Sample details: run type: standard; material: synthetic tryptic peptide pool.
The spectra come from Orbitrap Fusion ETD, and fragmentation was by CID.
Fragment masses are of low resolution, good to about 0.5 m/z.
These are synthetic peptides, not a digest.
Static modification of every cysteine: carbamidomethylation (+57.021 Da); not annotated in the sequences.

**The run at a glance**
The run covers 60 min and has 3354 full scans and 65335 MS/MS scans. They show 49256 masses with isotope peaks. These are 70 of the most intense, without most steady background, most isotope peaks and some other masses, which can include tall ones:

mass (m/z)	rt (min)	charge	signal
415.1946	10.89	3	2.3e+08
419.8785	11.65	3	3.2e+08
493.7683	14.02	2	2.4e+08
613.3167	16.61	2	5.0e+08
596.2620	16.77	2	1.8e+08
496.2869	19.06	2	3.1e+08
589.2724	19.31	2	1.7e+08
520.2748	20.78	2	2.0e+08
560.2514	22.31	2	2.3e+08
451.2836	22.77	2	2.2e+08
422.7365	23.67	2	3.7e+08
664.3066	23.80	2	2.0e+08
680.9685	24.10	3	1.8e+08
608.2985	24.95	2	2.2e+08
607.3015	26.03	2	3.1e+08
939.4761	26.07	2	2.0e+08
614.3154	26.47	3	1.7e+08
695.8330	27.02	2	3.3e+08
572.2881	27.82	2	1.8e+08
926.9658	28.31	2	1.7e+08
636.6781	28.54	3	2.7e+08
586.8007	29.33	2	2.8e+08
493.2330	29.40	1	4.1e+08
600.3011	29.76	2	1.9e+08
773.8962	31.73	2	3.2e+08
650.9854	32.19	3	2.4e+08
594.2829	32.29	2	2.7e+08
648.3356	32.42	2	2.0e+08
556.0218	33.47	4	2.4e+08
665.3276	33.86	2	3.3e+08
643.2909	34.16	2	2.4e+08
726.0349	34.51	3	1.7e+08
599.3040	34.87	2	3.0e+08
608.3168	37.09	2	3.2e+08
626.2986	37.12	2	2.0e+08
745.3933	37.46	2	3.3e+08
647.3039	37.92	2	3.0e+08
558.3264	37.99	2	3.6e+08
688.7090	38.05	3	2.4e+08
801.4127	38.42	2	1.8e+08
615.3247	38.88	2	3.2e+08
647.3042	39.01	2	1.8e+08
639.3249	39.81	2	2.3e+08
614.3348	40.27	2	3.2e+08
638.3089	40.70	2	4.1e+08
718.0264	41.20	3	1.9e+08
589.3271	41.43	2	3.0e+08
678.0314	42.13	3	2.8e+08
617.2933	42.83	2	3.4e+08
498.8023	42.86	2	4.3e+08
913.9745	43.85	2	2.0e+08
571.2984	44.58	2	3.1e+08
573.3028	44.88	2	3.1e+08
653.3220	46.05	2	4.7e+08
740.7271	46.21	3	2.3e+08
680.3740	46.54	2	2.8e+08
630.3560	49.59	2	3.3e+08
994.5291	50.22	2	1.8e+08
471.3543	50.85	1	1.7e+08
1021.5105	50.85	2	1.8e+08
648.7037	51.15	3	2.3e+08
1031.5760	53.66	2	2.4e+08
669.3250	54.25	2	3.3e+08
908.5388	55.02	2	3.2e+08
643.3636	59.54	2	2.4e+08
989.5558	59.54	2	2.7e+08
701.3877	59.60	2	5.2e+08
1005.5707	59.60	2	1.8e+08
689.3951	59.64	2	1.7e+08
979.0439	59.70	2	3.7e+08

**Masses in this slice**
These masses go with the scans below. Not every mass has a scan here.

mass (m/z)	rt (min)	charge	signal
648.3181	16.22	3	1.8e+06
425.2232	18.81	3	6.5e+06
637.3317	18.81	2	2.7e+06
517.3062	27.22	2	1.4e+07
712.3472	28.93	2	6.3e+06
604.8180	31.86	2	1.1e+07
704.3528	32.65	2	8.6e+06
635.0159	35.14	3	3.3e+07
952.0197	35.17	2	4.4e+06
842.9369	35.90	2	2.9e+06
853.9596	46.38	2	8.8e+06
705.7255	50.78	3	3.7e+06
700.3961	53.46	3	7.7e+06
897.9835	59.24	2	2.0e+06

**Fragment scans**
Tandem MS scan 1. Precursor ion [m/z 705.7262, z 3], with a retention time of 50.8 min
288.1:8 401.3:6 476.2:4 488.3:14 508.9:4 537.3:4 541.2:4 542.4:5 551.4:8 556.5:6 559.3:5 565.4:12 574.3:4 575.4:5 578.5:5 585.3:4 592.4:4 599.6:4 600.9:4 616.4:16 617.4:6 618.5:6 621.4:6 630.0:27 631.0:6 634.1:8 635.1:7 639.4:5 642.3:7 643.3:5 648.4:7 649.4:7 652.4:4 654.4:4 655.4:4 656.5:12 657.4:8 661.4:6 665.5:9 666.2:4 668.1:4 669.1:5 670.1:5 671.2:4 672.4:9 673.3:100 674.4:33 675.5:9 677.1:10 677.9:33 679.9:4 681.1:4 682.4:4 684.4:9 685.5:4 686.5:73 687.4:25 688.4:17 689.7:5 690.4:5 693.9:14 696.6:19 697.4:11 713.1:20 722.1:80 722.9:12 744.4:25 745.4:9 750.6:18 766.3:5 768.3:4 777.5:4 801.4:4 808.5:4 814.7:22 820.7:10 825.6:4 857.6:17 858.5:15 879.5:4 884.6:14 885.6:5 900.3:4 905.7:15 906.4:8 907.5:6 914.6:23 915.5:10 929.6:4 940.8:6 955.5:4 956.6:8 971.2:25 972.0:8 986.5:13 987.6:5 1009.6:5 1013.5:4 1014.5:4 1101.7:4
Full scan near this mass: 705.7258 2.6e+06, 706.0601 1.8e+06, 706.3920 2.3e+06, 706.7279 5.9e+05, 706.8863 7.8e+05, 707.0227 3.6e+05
Possible peptides:
1. M(+15.99)SLQSPSRLLELAGQSLLR (99%)
Explained peaks: {"288.1": "y(2)", "401.3": "y(3)", "476.2": "b(4)", "488.3": "y(4)", "565.4": "b(10)++", "616.4": "y(5)", "617.4": "y(5) isotope", "630.0": "b(11)++", "673.3": "y(6)", "674.4": "y(6) isotope", "686.5": "b(12)++", "713.1": "b(13)-H2O++", "722.1": "b(13)++", "744.4": "y(7)", "745.4": "y(7) isotope", "750.6": "b(14)++", "814.7": "b(15)++", "820.7": "y(15)++", "884.6": "y(16)++", "905.7": "b(17)-H2O++", "914.6": "b(17)++", "971.2": "b(18)++", "986.5": "y(9)", "987.6": "y(9) isotope"}

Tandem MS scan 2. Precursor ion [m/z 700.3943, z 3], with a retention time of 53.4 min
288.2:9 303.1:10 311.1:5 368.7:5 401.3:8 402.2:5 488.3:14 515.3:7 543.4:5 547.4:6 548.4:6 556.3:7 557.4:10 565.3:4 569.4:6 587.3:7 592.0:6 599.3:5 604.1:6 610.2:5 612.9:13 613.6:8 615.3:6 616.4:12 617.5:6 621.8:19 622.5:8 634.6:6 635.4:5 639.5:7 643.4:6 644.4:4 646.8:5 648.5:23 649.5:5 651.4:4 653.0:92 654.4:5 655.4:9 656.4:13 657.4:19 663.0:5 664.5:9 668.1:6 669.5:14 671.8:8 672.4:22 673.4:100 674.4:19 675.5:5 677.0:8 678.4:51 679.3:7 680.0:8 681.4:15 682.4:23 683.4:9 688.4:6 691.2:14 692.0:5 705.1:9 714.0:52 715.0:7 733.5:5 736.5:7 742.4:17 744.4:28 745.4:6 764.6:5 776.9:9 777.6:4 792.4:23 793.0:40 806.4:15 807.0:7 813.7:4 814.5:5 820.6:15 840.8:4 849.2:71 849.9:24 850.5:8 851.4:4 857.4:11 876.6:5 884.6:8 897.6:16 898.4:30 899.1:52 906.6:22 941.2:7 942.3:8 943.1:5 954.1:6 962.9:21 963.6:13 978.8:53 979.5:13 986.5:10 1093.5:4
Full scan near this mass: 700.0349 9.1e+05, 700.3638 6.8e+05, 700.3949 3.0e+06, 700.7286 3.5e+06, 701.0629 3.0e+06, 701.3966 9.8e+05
Compared with scan 1, the neutral mass is about 16.00 Da lighter. The peaks in common include that scan's y(3), y(4), y(5), y(6), y(7), y(9), y(15)++ and y(16)++. Moved by the same mass, divided by the ion's charge: scan 1's b(10)++ to 557.4, b(11)++ to 621.8, b(12)++ to 678.4, b(13)++ to 714.0, b(14)++ to 742.4.
Possible peptides:
1. MSLQSPSRLLELAGQSLLR (99%)
Explained peaks: {"288.2": "y(2)", "401.3": "y(3)", "488.3": "y(4)", "557.4": "b(10)++", "612.9": "b(11)-H2O++", "616.4": "y(5)", "617.5": "y(5) isotope", "621.8": "b(11)++", "655.4": "y(6)-H2O", "656.4": "y(6)-NH3", "669.5": "b(12)-H2O++", "673.4": "y(6)", "674.4": "y(6) isotope", "678.4": "b(12)++", "705.1": "b(13)-H2O++", "714.0": "b(13)++", "742.4": "b(14)++", "744.4": "y(7)", "745.4": "y(7) isotope", "776.9": "y(14)++", "806.4": "b(15)++", "820.6": "y(15)++", "849.9": "b(16)++", "857.4": "y(8)", "884.6": "y(16)++", "897.6": "b(17)-H2O++", "906.6": "b(17)++", "941.2": "y(17)++", "962.9": "b(18)++", "986.5": "y(9)"}

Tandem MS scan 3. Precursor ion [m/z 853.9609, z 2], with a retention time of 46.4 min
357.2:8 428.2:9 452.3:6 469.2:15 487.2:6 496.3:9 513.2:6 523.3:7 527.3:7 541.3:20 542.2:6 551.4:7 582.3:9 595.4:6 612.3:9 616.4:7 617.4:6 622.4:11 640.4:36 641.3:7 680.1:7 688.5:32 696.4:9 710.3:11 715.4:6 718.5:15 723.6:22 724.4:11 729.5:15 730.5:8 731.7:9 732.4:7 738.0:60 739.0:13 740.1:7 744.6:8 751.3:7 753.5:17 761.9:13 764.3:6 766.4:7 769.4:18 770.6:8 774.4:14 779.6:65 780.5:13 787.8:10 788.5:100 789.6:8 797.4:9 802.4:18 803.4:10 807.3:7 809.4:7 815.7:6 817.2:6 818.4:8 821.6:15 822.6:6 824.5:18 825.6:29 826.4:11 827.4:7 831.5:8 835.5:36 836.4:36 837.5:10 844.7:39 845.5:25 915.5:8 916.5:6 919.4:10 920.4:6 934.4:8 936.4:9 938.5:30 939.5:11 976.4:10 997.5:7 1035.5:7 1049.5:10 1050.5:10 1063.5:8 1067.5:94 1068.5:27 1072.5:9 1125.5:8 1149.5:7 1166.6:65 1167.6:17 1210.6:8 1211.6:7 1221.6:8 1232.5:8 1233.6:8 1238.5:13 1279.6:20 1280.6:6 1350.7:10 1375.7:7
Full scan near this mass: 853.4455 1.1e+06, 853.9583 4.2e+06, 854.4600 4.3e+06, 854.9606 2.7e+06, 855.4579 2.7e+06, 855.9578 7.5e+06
Possible peptides:
1. ALGDALVENNQLHVTL (99%)
Explained peaks: {"357.2": "b(4)", "428.2": "b(5)", "469.2": "y(4)", "513.2": "a(6)", "523.3": "b(6)-H2O", "541.3": "b(6)", "542.2": "b(6) isotope", "582.3": "y(5)", "612.3": "a(7)", "622.4": "b(7)-H2O", "640.4": "b(7)", "641.3": "b(7) isotope", "688.5": "b(13)++", "710.3": "y(6)", "738.0": "b(14)++", "761.9": "y(14)++", "769.4": "b(8)", "788.5": "b(15)++", "807.3": "y(7)-NH3", "818.4": "y(15)++", "824.5": "y(7)", "844.7": "precursor-H2O++", "938.5": "y(8)", "939.5": "y(8) isotope", "997.5": "b(10)", "1049.5": "y(9)-H2O", "1067.5": "y(9)", "1068.5": "y(9) isotope", "1125.5": "b(11)", "1149.5": "y(10)-NH3", "1166.6": "y(10)", "1167.6": "y(10) isotope", "1210.6": "a(12)", "1221.6": "b(12)-NH3", "1238.5": "b(12)", "1279.6": "y(11)", "1280.6": "y(11) isotope", "1350.7": "y(12)", "1375.7": "b(13)"}

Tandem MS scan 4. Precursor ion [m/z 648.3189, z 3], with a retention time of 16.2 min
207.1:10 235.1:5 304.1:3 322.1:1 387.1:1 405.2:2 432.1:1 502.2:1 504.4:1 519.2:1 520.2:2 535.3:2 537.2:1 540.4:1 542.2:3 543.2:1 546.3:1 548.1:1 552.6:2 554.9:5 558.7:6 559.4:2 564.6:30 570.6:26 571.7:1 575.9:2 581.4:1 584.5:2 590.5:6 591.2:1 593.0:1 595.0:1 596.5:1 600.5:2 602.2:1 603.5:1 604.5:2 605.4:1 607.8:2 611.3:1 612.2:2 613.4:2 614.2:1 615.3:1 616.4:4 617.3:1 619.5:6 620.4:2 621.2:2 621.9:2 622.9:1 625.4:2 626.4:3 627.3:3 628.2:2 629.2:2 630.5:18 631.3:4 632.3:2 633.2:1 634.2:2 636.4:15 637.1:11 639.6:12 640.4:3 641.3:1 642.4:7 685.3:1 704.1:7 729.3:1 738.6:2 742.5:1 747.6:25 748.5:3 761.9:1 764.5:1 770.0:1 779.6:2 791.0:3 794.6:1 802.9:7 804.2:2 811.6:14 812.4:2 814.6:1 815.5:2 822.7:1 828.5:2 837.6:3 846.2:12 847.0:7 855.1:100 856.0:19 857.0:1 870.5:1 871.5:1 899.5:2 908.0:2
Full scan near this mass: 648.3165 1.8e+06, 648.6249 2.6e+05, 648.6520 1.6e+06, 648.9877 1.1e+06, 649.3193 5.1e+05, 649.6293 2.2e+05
Possible peptides: unknown

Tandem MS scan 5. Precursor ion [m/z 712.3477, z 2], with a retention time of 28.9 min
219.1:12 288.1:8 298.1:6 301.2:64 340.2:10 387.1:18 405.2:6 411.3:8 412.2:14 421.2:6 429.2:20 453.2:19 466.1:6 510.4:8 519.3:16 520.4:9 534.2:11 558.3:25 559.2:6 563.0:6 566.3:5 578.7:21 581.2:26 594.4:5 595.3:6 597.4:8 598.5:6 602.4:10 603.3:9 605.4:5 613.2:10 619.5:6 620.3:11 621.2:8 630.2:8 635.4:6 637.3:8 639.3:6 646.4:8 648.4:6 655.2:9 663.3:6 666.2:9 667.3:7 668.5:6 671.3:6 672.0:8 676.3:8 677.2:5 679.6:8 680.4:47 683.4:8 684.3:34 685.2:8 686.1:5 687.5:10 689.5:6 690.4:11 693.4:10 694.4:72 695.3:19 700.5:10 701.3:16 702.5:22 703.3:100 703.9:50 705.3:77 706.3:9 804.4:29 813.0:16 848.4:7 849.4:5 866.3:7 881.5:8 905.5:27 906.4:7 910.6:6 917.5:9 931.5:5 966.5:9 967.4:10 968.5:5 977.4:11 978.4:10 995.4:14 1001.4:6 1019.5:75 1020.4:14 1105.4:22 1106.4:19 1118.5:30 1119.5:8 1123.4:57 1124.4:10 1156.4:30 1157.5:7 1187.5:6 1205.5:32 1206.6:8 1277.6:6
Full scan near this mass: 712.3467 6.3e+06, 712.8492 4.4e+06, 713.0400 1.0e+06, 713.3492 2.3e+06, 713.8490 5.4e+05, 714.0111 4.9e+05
Possible peptides:
1. M(+15.99)ASVNTVFEQPGK (99%)
Explained peaks: {"219.1": "b(2)", "288.1": "b(3)-H2O", "301.2": "y(3)", "387.1": "b(4)-H2O", "405.2": "b(4)", "411.3": "y(4)-H2O", "412.2": "y(4)-NH3", "429.2": "y(4)", "453.2": "y(8)++", "510.4": "y(9)++", "519.3": "b(5)", "558.3": "y(5)", "559.2": "y(5) isotope", "620.3": "b(6)", "701.3": "b(7)-H2O", "703.3": "precursor-H2O++", "705.3": "y(6)", "706.3": "y(6) isotope", "804.4": "y(7)", "848.4": "b(8)-H2O", "866.3": "b(8)", "905.5": "y(8)", "906.4": "y(8) isotope", "967.4": "a(9)", "977.4": "b(9)-H2O", "995.4": "b(9)", "1001.4": "y(9)-H2O", "1019.5": "y(9)", "1020.4": "y(9) isotope", "1105.4": "b(10)-H2O", "1118.5": "y(10)", "1119.5": "y(10) isotope", "1123.4": "b(10)", "1124.4": "b(10) isotope", "1187.5": "y(11)-H2O", "1205.5": "y(11)", "1206.6": "y(11) isotope", "1277.6": "b(12)"}

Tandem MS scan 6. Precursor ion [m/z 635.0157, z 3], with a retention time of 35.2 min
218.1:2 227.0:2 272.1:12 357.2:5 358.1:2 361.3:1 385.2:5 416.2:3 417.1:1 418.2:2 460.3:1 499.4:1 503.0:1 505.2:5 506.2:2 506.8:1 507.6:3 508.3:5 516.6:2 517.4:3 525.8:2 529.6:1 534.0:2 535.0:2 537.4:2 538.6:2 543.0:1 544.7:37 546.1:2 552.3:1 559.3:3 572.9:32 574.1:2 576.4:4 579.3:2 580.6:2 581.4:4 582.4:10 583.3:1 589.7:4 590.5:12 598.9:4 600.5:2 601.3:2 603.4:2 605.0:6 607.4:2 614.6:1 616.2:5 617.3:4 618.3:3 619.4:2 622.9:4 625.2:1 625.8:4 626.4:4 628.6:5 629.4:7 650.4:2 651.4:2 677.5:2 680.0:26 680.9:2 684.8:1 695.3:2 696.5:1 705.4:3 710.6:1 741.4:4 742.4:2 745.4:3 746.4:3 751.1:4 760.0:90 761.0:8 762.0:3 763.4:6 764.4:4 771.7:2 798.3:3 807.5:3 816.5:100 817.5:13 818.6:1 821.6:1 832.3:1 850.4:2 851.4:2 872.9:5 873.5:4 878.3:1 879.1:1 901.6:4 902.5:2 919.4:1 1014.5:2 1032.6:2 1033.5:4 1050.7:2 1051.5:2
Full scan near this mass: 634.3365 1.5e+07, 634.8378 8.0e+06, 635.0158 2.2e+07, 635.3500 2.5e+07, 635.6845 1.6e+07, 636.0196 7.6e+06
Possible peptides:
1. TGIICTIGPASRSVETLK (99%)
Explained peaks: {"272.1": "b(3)", "385.2": "b(4)", "544.7": "y(10)++", "572.9": "y(11)++", "582.4": "y(16)+++", "680.0": "y(13)++", "760.0": "y(14)++", "816.5": "b(8) or y(15)++"}

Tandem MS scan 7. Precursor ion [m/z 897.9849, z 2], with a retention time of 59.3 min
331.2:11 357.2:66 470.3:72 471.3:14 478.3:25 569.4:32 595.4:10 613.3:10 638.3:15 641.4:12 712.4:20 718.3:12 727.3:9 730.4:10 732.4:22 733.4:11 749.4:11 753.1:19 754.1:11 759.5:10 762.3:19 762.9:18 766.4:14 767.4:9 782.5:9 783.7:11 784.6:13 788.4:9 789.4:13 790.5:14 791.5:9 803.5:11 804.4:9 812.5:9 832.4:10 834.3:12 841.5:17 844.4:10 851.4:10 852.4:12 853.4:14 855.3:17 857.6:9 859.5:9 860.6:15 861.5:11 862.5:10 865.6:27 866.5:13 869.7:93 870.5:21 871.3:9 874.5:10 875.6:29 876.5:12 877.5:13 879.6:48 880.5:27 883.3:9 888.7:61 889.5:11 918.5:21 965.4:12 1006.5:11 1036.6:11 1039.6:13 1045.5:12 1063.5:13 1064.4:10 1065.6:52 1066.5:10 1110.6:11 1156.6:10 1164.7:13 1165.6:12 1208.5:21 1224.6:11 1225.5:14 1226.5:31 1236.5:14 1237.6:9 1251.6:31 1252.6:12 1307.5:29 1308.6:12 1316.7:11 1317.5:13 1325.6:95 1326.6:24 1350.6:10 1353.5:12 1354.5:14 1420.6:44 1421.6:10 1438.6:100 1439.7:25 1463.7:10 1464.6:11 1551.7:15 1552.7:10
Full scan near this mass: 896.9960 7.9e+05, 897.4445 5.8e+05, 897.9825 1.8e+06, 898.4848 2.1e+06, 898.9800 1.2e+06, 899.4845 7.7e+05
Possible peptides:
1. DISEVSVFDAYVLPKL (99%)
Explained peaks: {"357.2": "y(3)", "470.3": "y(4)", "471.3": "y(4) isotope", "569.4": "y(5)", "613.3": "b(6)-H2O", "712.4": "b(7)-H2O", "730.4": "b(7)", "732.4": "y(6)", "733.4": "y(6) isotope", "803.5": "y(7)", "877.5": "b(8)", "888.7": "precursor-H2O++", "918.5": "y(8)", "1045.5": "b(10)-H2O", "1063.5": "b(10)", "1064.4": "b(10) isotope", "1065.6": "y(9)", "1066.5": "y(9) isotope", "1164.7": "y(10)", "1208.5": "b(11)-H2O", "1226.5": "b(11)", "1251.6": "y(11)", "1252.6": "y(11) isotope", "1307.5": "b(12)-H2O", "1308.6": "b(12)-H2O isotope", "1325.6": "b(12)", "1326.6": "b(12) isotope", "1350.6": "y(12)", "1420.6": "b(13)-H2O", "1421.6": "b(13)-H2O isotope", "1438.6": "b(13)", "1439.7": "b(13) isotope"}

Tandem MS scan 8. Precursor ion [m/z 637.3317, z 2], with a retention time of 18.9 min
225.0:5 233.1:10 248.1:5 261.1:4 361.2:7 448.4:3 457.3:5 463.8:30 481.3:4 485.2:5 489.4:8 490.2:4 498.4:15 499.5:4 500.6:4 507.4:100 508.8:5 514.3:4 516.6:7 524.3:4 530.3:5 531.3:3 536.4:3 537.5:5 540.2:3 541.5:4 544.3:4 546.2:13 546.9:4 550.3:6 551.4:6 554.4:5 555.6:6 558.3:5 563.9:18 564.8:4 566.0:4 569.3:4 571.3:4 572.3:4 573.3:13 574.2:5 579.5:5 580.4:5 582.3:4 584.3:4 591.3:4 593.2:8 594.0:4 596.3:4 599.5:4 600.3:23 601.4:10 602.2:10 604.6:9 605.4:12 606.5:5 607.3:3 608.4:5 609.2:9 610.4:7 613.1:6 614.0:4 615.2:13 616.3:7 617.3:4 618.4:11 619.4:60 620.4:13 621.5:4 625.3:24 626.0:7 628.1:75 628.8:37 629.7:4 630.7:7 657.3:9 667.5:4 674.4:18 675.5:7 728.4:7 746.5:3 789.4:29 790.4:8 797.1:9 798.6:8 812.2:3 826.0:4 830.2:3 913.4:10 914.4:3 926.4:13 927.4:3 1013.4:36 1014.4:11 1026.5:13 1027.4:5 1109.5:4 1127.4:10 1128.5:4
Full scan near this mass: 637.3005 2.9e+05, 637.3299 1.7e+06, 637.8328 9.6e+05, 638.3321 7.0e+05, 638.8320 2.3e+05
Possible peptides:
1. FLSHDQGQLTK (99%)
Explained peaks: {"233.1": "a(2)", "248.1": "y(2)", "261.1": "b(2)", "361.2": "y(3)", "457.3": "a(4)", "463.8": "y(8)++", "485.2": "b(4)", "489.4": "y(4)", "498.4": "y(9)-H2O++", "507.4": "y(9)++", "546.2": "y(5)", "563.9": "y(10)++", "582.3": "b(5)-H2O", "600.3": "b(5)", "601.4": "b(5) isotope", "628.1": "precursor-H2O++", "657.3": "y(6)-NH3", "674.4": "y(6)", "675.5": "y(6) isotope", "728.4": "b(6)", "789.4": "y(7)", "790.4": "y(7) isotope", "913.4": "b(8)", "914.4": "b(8) isotope", "926.4": "y(8)", "927.4": "y(8) isotope", "1013.4": "y(9)", "1014.4": "y(9) isotope", "1026.5": "b(9)", "1027.4": "b(9) isotope", "1127.4": "b(10)", "1128.5": "b(10) isotope"}

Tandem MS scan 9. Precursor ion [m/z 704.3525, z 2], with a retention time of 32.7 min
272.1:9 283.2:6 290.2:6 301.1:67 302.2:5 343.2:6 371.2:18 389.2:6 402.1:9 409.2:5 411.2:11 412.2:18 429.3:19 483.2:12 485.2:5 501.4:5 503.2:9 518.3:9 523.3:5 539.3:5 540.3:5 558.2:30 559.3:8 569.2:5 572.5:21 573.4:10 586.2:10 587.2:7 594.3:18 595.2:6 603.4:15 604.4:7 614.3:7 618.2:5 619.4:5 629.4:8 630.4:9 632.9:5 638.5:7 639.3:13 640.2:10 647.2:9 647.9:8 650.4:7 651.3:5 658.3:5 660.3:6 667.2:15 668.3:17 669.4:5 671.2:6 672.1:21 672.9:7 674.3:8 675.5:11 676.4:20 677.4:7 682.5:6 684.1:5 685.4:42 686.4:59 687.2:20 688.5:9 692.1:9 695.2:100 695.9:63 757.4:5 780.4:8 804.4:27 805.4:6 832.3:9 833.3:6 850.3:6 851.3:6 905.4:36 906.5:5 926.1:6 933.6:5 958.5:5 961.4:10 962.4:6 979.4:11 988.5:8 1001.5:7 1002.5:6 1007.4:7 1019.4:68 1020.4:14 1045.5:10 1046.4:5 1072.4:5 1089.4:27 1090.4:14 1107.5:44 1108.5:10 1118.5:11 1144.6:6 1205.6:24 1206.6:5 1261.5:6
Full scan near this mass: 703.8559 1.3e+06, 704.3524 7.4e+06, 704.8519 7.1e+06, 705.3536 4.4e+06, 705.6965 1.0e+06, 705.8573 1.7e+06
Against scan 5, the neutral mass is about 15.99 Da lighter. Shared peaks include that scan's y(3), y(4), y(5), y(7), y(8), y(9), y(10) and y(11). Moved by the same mass: scan 5's b(4) to 389.2, b(5) to 503.2, b(8) to 850.3, b(9) to 979.4, b(10) to 1107.5.
Possible peptides:
1. MASVNTVFEQPGK (99%)
Explained peaks: {"272.1": "b(3)-H2O", "283.2": "y(3)-H2O", "290.2": "b(3)", "301.1": "y(3)", "371.2": "b(4)-H2O", "389.2": "b(4)", "411.2": "y(4)-H2O", "412.2": "y(4)-NH3", "429.3": "y(4)", "485.2": "b(5)-H2O", "503.2": "b(5)", "558.2": "y(5)", "559.3": "y(5) isotope", "586.2": "b(6)-H2O", "603.4": "y(11)++", "685.4": "b(7)-H2O", "695.2": "precursor-H2O++", "804.4": "y(7)", "805.4": "y(7) isotope", "832.3": "b(8)-H2O", "850.3": "b(8)", "905.4": "y(8)", "906.5": "y(8) isotope", "961.4": "b(9)-H2O", "979.4": "b(9)", "1001.5": "y(9)-H2O", "1019.4": "y(9)", "1020.4": "y(9) isotope", "1089.4": "b(10)-H2O", "1107.5": "b(10)", "1108.5": "b(10) isotope", "1118.5": "y(10)", "1205.6": "y(11)", "1206.6": "y(11) isotope", "1261.5": "b(12)"}

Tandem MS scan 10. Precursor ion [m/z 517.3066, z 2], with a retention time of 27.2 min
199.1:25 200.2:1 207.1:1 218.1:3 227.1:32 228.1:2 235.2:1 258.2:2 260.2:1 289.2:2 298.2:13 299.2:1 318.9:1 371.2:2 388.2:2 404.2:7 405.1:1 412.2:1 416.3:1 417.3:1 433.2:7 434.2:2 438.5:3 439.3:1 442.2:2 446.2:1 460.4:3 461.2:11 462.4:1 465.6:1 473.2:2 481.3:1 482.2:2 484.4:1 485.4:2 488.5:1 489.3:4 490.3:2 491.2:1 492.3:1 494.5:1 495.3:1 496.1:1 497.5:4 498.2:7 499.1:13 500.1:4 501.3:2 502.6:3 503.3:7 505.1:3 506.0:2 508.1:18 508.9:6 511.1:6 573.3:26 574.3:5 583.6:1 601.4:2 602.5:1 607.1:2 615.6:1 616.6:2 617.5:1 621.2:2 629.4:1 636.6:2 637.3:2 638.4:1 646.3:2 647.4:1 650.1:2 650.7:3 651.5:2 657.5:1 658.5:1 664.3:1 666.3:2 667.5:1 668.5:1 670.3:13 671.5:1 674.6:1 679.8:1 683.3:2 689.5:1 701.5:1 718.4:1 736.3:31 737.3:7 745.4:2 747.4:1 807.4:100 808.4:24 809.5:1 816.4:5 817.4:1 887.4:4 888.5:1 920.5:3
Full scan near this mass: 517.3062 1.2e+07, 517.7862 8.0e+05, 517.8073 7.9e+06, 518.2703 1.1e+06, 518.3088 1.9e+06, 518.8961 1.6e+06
Possible peptides:
1. LLAYGQVAAK (99%)
Explained peaks: {"199.1": "a(2)", "218.1": "y(2)", "227.1": "b(2)", "289.2": "y(3)", "298.2": "b(3)", "388.2": "y(4)", "404.2": "y(8)++", "433.2": "a(4)", "461.2": "b(4)", "462.4": "b(4) isotope", "498.2": "y(5)-H2O", "508.1": "precursor-H2O++", "573.3": "y(6)", "574.3": "y(6) isotope", "646.3": "b(6)", "736.3": "y(7)", "737.3": "y(7) isotope", "807.4": "y(8)", "808.4": "y(8) isotope", "816.4": "b(8)", "817.4": "b(8) isotope", "887.4": "b(9)", "888.5": "b(9) isotope", "920.5": "y(9)"}

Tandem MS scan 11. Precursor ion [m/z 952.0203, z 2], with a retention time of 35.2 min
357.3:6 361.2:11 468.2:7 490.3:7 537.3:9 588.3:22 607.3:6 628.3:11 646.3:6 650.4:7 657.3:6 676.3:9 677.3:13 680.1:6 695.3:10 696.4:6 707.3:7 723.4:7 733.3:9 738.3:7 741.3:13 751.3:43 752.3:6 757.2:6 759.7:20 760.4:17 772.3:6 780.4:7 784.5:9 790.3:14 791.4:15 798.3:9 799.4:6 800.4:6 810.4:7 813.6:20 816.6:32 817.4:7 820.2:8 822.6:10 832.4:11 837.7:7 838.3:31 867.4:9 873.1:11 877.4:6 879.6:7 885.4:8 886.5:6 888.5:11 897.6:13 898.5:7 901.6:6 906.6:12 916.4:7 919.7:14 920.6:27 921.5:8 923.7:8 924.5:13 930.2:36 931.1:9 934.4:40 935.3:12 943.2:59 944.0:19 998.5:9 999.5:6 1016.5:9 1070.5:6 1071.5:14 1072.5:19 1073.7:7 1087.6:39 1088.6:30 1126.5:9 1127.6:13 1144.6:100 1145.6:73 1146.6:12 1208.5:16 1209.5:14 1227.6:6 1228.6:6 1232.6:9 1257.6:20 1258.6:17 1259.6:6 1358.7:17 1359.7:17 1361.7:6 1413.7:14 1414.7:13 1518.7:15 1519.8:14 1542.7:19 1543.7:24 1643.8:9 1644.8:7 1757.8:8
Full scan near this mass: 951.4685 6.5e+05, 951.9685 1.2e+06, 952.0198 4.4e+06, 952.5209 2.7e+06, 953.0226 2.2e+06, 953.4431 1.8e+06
Possible peptides:
1. TGIICTIGPASRSVETLK (99%)
Explained peaks: {"357.3": "a(4)", "361.2": "y(3)", "490.3": "y(4)", "628.3": "b(6)-H2O", "646.3": "b(6)", "676.3": "y(6)", "707.3": "b(14)++", "741.3": "b(7)-H2O", "760.4": "y(14)++", "798.3": "b(8)-H2O", "799.4": "b(8)-H2O isotope", "816.6": "y(15)++", "832.4": "y(7)", "873.1": "y(16)++", "943.2": "precursor-H2O++", "1070.5": "y(10)-NH3", "1071.5": "b(11)", "1087.6": "y(10)", "1088.6": "y(10) isotope", "1126.5": "y(11)-H2O", "1127.6": "y(11)-NH3", "1144.6": "y(11)", "1145.6": "y(11) isotope", "1227.6": "b(12)", "1257.6": "y(12)", "1258.6": "y(12) isotope", "1358.7": "y(13)", "1359.7": "y(13) isotope", "1413.7": "b(14)", "1414.7": "b(14) isotope", "1518.7": "y(14)", "1519.8": "y(14) isotope", "1542.7": "b(15)", "1643.8": "b(16)", "1644.8": "b(16) isotope"}

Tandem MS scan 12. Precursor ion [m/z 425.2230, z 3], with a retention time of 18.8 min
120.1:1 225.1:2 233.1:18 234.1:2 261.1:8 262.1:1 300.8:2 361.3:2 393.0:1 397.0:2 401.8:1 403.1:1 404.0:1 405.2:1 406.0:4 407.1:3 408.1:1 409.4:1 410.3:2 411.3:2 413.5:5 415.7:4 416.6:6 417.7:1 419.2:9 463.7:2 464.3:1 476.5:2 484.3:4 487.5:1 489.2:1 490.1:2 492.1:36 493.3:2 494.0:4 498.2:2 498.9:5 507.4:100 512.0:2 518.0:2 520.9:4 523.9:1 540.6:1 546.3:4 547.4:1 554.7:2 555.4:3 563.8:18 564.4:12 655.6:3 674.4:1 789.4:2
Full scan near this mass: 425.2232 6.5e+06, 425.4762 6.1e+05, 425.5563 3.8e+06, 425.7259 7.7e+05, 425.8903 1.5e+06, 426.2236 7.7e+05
Same neutral mass as scan 8, in a different charge state and at about the same time. Shared peaks include scan 8's b(2), y(3), y(5), y(7), y(8)++, y(9)++ and y(10)++.
Possible peptides:
1. FLSHDQGQLTK (99%)
Explained peaks: {"233.1": "a(2)", "261.1": "b(2)", "361.3": "y(3)", "419.2": "precursor-H2O+++", "463.7": "y(8)++", "498.2": "y(9)-H2O++", "507.4": "y(9)++", "546.3": "y(5)", "547.4": "y(5) isotope", "563.8": "y(10)++", "564.4": "b(10)++", "789.4": "y(7)"}

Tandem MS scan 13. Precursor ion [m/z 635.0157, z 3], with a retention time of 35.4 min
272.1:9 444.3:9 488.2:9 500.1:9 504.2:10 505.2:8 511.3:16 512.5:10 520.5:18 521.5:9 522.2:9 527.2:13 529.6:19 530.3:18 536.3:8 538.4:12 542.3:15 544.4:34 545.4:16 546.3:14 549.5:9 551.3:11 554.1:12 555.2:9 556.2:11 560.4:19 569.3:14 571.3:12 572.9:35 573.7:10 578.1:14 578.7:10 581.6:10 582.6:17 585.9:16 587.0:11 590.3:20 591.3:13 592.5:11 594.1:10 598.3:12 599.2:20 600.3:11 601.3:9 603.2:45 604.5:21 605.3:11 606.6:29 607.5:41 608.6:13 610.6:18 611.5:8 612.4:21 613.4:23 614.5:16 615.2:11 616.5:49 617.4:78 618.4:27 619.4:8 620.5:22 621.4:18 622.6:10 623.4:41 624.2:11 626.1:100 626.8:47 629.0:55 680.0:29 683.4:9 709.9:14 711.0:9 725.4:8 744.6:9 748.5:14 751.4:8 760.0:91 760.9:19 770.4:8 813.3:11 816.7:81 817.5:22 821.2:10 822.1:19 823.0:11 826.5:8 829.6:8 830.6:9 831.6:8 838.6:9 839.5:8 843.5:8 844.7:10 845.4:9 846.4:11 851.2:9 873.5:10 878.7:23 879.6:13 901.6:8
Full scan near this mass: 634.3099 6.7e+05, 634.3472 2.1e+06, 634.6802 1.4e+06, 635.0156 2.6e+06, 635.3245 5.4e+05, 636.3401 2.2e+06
The same precursor as scan 6 and at about the same time. Recurring here: scan 6's b(3), y(10)++, y(11)++, y(13)++ and y(14)++.
Possible peptides:
1. TGIICTIGPASRSVETLK (99%)
Explained peaks: {"272.1": "b(3)", "544.4": "y(10)++", "572.9": "y(11)++", "680.0": "y(13)++", "760.0": "y(14)++", "816.7": "y(15)++"}

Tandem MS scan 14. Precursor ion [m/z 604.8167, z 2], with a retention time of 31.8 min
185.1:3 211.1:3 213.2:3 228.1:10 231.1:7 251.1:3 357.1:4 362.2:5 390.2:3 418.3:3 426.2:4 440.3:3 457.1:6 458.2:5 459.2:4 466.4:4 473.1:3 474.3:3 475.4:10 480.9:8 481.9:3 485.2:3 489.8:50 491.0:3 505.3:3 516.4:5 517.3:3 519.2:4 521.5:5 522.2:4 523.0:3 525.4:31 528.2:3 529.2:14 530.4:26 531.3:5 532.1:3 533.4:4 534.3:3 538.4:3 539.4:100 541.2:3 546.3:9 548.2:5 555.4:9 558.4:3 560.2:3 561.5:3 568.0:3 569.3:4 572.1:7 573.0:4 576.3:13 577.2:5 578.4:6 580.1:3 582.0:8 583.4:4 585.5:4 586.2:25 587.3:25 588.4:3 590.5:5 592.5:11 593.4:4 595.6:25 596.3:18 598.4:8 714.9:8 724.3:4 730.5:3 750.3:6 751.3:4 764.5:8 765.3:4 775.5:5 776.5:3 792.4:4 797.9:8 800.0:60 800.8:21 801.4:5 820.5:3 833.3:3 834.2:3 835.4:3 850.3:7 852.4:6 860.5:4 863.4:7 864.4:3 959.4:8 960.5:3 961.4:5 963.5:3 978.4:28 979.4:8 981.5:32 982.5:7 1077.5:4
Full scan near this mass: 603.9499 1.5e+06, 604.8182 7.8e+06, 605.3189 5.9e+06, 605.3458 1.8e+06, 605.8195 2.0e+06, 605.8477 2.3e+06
Possible peptides:
1. VQEQQHLDVL (99%)
Explained peaks: {"211.1": "b(2)-NH3", "228.1": "b(2)", "231.1": "y(2)", "357.1": "b(3)", "457.1": "a(4)", "485.2": "b(4)", "489.8": "b(8)++", "539.4": "b(9)++", "546.3": "y(9)-H2O++", "555.4": "y(9)++", "578.4": "y(5)-H2O", "595.6": "precursor-H2O++", "724.3": "y(6)", "750.3": "b(6)", "852.4": "y(7)", "863.4": "b(7)", "864.4": "b(7) isotope", "961.4": "b(8)-NH3", "963.5": "y(8)-H2O", "978.4": "b(8)", "979.4": "b(8) isotope", "981.5": "y(8)", "982.5": "y(8) isotope", "1077.5": "b(9)"}

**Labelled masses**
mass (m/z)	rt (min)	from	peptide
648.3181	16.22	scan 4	unassigned
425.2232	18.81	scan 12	FLSHDQGQLTK
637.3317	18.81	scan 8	FLSHDQGQLTK
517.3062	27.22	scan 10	LLAYGQVAAK
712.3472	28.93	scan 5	M(+15.99)ASVNTVFEQPGK
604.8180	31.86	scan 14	VQEQQHLDVL
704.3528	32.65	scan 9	MASVNTVFEQPGK
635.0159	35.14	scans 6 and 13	TGIICTIGPASRSVETLK
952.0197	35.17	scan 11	TGIICTIGPASRSVETLK
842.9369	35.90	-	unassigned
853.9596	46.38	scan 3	ALGDALVENNQLHVTL
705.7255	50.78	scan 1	M(+15.99)SLQSPSRLLELAGQSLLR
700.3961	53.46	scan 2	MSLQSPSRLLELAGQSLLR
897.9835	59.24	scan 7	DISEVSVFDAYVLPKL